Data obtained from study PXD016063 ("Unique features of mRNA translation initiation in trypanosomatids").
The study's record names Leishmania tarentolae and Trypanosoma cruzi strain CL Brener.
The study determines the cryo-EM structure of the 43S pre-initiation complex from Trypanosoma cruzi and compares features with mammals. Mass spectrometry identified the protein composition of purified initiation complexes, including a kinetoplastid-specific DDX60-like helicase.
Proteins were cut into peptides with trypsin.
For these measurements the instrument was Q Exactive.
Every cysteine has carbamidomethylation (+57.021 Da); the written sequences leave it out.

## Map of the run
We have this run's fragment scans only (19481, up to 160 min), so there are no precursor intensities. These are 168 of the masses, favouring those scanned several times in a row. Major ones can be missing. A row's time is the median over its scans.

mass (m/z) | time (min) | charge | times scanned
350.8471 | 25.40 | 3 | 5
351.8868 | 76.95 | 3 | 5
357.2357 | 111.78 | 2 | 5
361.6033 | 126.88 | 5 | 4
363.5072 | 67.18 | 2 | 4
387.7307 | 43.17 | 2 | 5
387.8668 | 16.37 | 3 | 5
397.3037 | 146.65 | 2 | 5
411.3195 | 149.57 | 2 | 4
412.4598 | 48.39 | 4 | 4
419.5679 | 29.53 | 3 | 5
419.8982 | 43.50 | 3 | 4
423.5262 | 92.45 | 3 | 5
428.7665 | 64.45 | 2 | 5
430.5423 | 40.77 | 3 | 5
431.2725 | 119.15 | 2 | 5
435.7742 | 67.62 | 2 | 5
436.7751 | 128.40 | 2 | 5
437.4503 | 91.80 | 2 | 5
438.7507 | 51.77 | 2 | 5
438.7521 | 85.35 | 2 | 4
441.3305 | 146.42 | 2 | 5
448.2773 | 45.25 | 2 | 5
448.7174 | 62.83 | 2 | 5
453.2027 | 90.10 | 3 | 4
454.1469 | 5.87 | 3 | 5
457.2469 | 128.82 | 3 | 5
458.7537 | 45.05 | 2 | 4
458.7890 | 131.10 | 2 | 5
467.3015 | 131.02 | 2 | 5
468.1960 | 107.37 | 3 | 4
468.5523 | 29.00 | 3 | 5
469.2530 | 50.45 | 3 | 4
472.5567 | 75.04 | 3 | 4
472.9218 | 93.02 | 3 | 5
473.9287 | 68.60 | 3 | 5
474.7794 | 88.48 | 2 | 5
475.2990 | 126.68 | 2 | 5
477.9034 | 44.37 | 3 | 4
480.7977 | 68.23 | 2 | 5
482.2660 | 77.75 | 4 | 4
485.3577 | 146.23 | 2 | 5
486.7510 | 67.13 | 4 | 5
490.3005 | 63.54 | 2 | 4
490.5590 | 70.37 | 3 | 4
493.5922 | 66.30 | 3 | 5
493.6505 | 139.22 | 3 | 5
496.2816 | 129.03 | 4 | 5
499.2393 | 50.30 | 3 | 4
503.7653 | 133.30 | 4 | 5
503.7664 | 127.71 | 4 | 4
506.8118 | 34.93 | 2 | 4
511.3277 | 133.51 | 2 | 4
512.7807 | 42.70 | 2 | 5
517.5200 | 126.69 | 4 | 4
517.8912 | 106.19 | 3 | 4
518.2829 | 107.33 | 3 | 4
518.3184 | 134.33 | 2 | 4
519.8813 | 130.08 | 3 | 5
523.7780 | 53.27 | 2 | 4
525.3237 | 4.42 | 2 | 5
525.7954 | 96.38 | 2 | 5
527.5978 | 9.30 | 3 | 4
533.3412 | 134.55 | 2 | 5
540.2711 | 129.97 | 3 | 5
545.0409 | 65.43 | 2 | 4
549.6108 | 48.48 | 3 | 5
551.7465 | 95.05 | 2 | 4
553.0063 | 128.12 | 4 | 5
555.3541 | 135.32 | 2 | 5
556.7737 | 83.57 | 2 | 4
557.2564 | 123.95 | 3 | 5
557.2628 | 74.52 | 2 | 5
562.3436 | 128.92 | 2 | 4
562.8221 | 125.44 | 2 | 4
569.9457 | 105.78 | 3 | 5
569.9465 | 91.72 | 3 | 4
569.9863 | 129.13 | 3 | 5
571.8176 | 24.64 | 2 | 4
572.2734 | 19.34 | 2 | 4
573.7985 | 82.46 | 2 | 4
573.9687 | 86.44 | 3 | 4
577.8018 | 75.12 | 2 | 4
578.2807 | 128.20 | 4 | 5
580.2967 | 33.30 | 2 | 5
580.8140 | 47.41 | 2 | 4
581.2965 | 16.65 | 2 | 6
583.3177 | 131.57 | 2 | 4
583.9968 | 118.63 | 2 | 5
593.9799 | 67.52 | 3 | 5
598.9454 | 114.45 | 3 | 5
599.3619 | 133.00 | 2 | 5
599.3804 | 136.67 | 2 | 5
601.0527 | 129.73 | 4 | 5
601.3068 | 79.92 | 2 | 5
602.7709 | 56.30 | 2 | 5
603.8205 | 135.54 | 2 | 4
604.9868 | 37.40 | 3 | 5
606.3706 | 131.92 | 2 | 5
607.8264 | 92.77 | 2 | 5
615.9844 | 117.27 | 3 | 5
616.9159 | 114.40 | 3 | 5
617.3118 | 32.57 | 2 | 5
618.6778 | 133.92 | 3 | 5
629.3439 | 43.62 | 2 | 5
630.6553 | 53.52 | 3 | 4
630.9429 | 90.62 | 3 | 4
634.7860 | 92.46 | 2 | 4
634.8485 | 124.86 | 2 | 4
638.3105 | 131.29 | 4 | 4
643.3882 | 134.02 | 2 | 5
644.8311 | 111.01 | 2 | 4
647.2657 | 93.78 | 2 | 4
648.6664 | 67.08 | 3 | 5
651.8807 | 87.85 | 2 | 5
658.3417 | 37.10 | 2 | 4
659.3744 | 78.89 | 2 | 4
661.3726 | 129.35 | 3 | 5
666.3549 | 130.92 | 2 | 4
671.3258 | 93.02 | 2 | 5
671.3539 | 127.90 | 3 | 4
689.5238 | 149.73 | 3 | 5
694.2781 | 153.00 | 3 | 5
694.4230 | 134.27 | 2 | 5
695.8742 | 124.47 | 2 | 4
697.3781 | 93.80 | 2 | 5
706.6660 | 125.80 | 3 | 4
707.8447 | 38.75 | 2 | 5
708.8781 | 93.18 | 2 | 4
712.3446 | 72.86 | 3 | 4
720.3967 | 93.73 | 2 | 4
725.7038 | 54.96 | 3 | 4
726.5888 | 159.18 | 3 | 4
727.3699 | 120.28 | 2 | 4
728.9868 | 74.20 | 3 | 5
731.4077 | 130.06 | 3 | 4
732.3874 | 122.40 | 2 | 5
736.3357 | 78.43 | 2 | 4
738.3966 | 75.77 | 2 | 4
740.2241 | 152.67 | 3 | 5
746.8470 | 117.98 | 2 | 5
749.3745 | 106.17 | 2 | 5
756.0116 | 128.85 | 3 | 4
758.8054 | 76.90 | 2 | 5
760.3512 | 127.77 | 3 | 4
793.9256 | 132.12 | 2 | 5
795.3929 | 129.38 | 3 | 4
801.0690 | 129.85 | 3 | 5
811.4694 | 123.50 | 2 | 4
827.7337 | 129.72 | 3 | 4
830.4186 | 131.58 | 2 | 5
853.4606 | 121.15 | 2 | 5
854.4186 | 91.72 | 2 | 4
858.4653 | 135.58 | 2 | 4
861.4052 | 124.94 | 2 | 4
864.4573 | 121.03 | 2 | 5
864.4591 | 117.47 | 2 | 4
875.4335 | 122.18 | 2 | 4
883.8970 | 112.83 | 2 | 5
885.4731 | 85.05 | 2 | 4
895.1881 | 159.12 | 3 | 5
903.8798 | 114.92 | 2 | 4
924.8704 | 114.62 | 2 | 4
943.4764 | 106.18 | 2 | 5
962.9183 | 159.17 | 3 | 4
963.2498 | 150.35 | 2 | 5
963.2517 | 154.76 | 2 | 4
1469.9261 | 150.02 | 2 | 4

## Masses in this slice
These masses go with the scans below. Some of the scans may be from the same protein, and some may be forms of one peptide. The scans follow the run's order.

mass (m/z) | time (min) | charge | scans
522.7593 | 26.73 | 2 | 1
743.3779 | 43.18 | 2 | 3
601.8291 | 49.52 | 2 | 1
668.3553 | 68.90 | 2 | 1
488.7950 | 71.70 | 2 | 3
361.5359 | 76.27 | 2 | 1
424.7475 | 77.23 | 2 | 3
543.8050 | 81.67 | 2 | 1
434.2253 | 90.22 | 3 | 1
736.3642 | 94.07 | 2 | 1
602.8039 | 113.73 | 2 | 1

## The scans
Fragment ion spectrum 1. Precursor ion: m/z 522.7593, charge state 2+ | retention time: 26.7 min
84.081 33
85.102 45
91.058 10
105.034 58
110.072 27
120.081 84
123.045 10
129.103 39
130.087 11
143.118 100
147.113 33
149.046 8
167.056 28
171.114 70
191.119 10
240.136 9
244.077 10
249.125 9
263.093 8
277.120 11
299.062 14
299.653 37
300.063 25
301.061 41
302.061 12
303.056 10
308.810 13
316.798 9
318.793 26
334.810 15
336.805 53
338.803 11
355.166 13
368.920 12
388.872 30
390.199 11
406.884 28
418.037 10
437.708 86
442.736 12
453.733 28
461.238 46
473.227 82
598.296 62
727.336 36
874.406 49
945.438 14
Marked peaks: imm(K-NH3) 84.08; imm(H) 110.07; imm(F) 120.08; y1-H2O+ 129.10; y1-NH3+ 130.09; a2+ 143.12; y1+ 147.11; b2+ 171.11; int. FE-CO 249.13; int. FE 277.12; y5++ 299.65; y6-H2O++ 355.17; y3+ 390.20; y7++ 437.71; y4+ 461.24; y8++ 473.23; y5+ 598.30; y6+ 727.34; y7+ 874.41; y8+ 945.44
Sequence: VAFEHANEK (firm)

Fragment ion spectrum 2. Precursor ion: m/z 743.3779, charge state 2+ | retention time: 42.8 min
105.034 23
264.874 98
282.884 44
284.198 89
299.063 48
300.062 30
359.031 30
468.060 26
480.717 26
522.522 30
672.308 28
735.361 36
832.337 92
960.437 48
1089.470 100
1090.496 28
Marked peaks: b3+ 284.20; y8++ 480.72; y6+ 672.31; y7+ 832.34; y8+ 960.44; y9+ 1089.47
Sequence: LGLIEKCESSGHR (good)

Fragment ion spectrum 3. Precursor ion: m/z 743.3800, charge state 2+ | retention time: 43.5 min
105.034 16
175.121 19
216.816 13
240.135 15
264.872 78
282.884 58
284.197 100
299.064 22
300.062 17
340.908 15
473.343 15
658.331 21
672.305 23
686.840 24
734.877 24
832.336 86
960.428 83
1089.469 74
The same precursor as scan 2. Shared peaks include that scan's b3+, y6+, y7+, y8+ and y9+.
Marked peaks: y1+ 175.12; b3+ 284.20; y11++ 658.33; y6+ 672.31; y12++ 686.84; parent-NH3++ 734.88; y7+ 832.34; y8+ 960.43; y9+ 1089.47
Sequence: LGLIEKCESSGHR (firm)

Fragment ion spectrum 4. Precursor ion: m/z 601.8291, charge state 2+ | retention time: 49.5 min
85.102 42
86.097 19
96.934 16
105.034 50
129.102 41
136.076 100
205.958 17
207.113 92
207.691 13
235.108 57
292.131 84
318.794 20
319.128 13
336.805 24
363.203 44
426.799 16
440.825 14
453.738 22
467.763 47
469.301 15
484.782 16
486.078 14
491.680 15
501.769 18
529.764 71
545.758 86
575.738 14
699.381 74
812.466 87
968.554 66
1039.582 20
Marked peaks: imm(L/I) 86.10; y1-H2O+ 129.10; imm(Y) 136.08; a2+ 207.11; b2+ 235.11; b3+ 292.13; y10++ 484.78; y7+ 699.38; y8+ 812.47; y10+ 968.55
Sequence: YAGVISHTVGAK (good)

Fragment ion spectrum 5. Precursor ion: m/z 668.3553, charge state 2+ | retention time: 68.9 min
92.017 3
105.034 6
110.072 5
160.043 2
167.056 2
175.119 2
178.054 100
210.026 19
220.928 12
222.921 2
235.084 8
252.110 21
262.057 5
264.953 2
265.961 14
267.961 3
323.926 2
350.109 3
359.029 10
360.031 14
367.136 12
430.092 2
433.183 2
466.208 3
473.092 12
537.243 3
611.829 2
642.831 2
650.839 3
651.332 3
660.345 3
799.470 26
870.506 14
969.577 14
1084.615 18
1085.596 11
Marked peaks: imm(H) 110.07; y1+ 175.12; b2-NH3+ 235.08; b2+ 252.11; b3-NH3+ 350.11; b3+ 367.14; b4+ 466.21; b5+ 537.24; y7+ 799.47; y8+ 870.51; y9+ 969.58
Sequence: NHDVAPTALIER (good)

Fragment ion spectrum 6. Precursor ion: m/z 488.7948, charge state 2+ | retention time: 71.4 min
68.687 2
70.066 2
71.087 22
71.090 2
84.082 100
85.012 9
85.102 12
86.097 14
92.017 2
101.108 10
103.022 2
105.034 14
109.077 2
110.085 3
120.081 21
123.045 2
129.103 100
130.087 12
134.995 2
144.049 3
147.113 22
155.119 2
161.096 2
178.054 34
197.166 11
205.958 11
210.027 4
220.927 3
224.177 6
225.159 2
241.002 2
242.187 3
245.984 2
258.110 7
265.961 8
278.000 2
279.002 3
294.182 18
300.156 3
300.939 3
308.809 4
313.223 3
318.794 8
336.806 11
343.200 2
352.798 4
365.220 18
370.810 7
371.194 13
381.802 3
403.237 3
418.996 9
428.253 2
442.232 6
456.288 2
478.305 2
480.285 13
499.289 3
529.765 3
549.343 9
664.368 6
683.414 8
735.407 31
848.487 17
Marked peaks: imm(K-NH3) 84.08; imm(L/I) 86.10; a1+ 101.11; imm(F) 120.08; y1-H2O+ 129.10; y1-NH3+ 130.09; y1+ 147.11; b2-H2O+ 224.18; b2-NH3+ 225.16; b2+ 242.19; int. ADA 258.11; y2+ 294.18; int. LAD 300.16; b3+ 313.22; y3+ 365.22; int. LADA 371.19; int. AIAF 403.24; b4+ 428.25; y4+ 478.31; parent-NH3++ 480.29; b5+ 499.29; y5+ 549.34; y6+ 664.37; b7+ 683.41; y7+ 735.41; y8+ 848.49
Sequence: KLADAIAFK (firm)

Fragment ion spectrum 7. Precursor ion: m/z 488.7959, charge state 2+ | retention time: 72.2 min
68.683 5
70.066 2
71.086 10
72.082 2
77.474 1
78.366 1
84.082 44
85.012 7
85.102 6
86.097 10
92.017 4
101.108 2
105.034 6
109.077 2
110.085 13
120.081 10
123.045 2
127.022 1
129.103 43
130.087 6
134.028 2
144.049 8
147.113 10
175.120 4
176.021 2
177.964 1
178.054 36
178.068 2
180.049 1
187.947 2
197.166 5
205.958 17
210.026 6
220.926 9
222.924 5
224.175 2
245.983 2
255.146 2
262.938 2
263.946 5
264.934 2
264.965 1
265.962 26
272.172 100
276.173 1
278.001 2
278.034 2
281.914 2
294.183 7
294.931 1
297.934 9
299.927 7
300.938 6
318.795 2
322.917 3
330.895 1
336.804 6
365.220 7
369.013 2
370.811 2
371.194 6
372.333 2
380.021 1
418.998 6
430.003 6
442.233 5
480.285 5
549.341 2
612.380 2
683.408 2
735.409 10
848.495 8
Same precursor as scan 6. Recurring here: scan 6's b7+, y1+, y2+, y3+, y5+, y7+ and y8+.
Marked peaks: imm(K-NH3) 84.08; imm(L/I) 86.10; a1+ 101.11; imm(F) 120.08; y1-H2O+ 129.10; y1-NH3+ 130.09; y1+ 147.11; b2-H2O+ 224.18; y2-H2O+ 276.17; y2+ 294.18; y3+ 365.22; parent-NH3++ 480.29; y5+ 549.34; b6+ 612.38; b7+ 683.41; y7+ 735.41; y8+ 848.50
Sequence: KLADAIAFK (firm)

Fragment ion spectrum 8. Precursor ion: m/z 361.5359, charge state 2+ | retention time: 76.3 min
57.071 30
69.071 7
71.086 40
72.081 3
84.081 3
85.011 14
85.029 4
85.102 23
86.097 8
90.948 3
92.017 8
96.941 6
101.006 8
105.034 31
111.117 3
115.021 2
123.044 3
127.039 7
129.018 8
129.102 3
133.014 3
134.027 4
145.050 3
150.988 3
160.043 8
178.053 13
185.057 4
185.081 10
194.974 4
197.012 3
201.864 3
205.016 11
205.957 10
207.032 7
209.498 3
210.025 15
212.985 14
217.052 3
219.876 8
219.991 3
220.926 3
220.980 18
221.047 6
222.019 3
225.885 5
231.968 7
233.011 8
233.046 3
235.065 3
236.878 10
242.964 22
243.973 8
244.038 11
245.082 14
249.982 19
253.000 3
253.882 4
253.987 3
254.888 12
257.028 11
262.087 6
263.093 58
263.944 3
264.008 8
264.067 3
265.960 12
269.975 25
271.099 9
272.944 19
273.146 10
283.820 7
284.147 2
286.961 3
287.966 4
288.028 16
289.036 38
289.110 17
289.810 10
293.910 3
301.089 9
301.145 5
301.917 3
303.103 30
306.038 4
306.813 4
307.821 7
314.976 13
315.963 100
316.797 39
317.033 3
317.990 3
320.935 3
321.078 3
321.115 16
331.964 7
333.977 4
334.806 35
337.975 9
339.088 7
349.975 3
Marked peaks: none
Sequence: no confident match

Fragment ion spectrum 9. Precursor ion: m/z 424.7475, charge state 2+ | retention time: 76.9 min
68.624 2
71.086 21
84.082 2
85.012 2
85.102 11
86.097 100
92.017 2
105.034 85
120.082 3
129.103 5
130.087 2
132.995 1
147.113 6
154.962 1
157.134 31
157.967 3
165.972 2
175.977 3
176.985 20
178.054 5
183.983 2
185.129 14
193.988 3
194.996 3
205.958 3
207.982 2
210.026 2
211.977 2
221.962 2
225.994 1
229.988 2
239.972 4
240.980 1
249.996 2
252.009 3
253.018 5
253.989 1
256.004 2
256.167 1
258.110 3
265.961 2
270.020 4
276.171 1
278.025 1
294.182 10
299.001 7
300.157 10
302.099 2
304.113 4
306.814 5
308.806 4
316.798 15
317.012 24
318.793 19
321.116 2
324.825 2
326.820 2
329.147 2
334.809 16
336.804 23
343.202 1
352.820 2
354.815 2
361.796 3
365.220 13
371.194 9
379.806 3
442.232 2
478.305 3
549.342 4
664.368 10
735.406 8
Relative to scan 6, the neutral mass is about 128.09 Da lighter. Recurring here: that scan's y1+, y2+, y3+, y4+, y5+, y6+ and y7+. Moved by the same mass: scan 6's b3+ to 185.13 (b2+ here), b4+ to 300.16 (b3+ here), b5+ to 371.19 (b4+ here).
Marked peaks: imm(K-NH3) 84.08; imm(L/I) 86.10; imm(F) 120.08; y1-H2O+ 129.10; y1-NH3+ 130.09; y1+ 147.11; a2+ 157.13; b2+ 185.13; int. AIA 256.17; int. ADA 258.11; y2-H2O+ 276.17; y2+ 294.18; b3+ 300.16; a4+ 343.20; y3+ 365.22; b4+ 371.19; y4+ 478.31; y5+ 549.34; y6+ 664.37; y7+ 735.41
Sequence: LADAIAFK (firm)

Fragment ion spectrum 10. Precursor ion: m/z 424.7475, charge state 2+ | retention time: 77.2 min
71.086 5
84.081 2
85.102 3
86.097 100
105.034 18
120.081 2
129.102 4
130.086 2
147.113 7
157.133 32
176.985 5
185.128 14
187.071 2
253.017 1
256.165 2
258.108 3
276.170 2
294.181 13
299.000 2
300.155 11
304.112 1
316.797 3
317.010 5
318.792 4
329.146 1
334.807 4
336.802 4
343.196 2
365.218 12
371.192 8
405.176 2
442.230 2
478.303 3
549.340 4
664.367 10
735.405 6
Same precursor as scan 9 and at about the same time. Shared peaks include that scan's b4+, y1+, y2+, y3+, y4+, y5+, y6+ and y7+.
Marked peaks: imm(K-NH3) 84.08; imm(L/I) 86.10; imm(F) 120.08; y1-H2O+ 129.10; y1-NH3+ 130.09; y1+ 147.11; a2+ 157.13; b2+ 185.13; int. AD 187.07; int. AIA 256.17; int. ADA 258.11; y2-H2O+ 276.17; y2+ 294.18; b3+ 300.16; a4+ 343.20; y3+ 365.22; b4+ 371.19; y4+ 478.30; y5+ 549.34; y6+ 664.37; y7+ 735.41
Sequence: LADAIAFK (firm)

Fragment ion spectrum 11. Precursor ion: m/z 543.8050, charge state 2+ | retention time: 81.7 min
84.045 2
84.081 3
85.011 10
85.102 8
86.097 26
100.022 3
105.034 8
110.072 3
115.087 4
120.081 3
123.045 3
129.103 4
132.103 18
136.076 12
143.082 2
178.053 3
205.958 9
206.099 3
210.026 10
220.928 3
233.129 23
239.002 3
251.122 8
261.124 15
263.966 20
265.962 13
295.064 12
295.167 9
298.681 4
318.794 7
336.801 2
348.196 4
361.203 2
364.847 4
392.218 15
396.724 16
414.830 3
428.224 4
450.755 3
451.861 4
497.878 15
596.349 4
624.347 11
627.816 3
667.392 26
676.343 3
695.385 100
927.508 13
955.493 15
Marked peaks: imm(E-H2O) 84.05; imm(L/I) 86.10; a2+ 115.09; y1+ 132.10; imm(Y) 136.08; b2+ 143.08; int. PY-CO 233.13; int. PY 261.12; y2+ 295.17; b7++ 348.20; y3+ 392.22; b8++ 396.72; b4+ 428.22; a6+ 596.35; b6+ 624.35; a7+ 667.39; b7+ 695.39; y8-NH3+ 927.51; b9+ 955.49
Sequence: AAERPVAPYL (firm)

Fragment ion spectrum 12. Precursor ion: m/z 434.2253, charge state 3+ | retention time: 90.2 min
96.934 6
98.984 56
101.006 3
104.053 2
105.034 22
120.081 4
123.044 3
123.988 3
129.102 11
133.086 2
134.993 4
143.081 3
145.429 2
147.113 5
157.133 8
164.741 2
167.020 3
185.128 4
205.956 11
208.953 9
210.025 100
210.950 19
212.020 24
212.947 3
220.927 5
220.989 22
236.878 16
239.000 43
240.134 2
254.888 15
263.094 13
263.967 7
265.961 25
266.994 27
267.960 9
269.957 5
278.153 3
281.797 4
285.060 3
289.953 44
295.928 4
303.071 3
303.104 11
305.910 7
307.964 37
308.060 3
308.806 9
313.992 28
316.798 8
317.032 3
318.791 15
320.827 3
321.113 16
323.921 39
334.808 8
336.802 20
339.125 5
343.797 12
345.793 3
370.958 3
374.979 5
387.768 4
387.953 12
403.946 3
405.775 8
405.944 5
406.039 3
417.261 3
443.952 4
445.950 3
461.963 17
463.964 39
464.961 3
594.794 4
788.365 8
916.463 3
Marked peaks: imm(M) 104.05; imm(F) 120.08; y1-H2O+ 129.10; y1+ 147.11; a2+ 157.13; b2+ 185.13; y2+ 278.15; y6+ 788.37; y7+ 916.46
Sequence: LAAEKEFSFMK (tentative)

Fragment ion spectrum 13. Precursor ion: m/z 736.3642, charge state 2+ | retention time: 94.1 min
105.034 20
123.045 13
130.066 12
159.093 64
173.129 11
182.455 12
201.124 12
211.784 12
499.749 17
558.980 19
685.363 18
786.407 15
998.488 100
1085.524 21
Marked peaks: imm(W) 159.09; a2+ 173.13; b2+ 201.12; y9++ 499.75; y6+ 685.36; y7+ 786.41; y9+ 998.49; y10+ 1085.52
Sequence: SLWSPDTPVAQDR (good)

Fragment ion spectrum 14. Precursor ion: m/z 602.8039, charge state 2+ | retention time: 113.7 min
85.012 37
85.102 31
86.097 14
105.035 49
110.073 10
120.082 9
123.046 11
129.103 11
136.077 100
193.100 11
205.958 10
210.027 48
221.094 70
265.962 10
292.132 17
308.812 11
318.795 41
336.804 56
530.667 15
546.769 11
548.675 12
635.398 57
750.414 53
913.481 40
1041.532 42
Marked peaks: imm(L/I) 86.10; imm(Y) 136.08; a2+ 193.10; b2+ 221.09; b3+ 292.13; y5+ 635.40; y6+ 750.41; y7+ 913.48; y9+ 1041.53
Sequence: YGAYDYLALR (firm)

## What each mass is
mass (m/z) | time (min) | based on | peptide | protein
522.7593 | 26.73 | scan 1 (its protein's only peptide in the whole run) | VAFEHANEK | Uncharacterized protein (Q4DMJ8) (rests on one peptide)
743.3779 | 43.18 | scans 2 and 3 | LGLIEKCESSGHR | Ribosomal protein S19, putative (Q4DJY1)
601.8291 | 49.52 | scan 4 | YAGVISHTVGAK | 60S ribosomal protein L32, putative (Q4D1H8)
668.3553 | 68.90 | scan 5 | NHDVAPTALIER | Serine/threonine-protein kinase RIO2 (Q4DEU9)
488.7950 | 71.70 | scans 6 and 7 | KLADAIAFK | Ribosomal protein S19, putative (Q4DJY1)
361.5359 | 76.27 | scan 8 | unassigned | -
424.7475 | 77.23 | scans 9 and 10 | LADAIAFK | Ribosomal protein S19, putative (Q4DJY1)
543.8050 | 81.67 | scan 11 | AAERPVAPYL | Uncharacterized protein (Q4D6Y0)
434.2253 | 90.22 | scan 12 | LAAEKEFSFMK (uncertain) | Serine/threonine-protein kinase RIO2 (Q4DEU9), if the peptide is right
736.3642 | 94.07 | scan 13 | SLWSPDTPVAQDR | Uncharacterized protein (Q4D6Y0)
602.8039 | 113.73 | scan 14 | YGAYDYLALR | Serine/threonine-protein kinase RIO2 (Q4DEU9)

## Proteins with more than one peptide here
- Scans 2, 3, 6, 7, 9 and 10: 3 peptides of Ribosomal protein S19, putative (Tc00.1047053510879.20, Q4DJY1, Trypanosoma cruzi). These scans cover residues 127-139 and 146-154 of its 167 residues.
- Scans 5 and 14: 2 peptides of Serine/threonine-protein kinase RIO2 (Tc00.1047053511753.70, Q4DEU9, Trypanosoma cruzi). These scans cover residues 128-139 and 175-184 of its 580 residues. Scan 12 may belong here too.
- Scans 11 and 13: 2 peptides of Uncharacterized protein (Tc00.1047053508813.70, Q4D6Y0, Trypanosoma cruzi). These scans cover residues 75-87 and 180-189 of its 189 residues.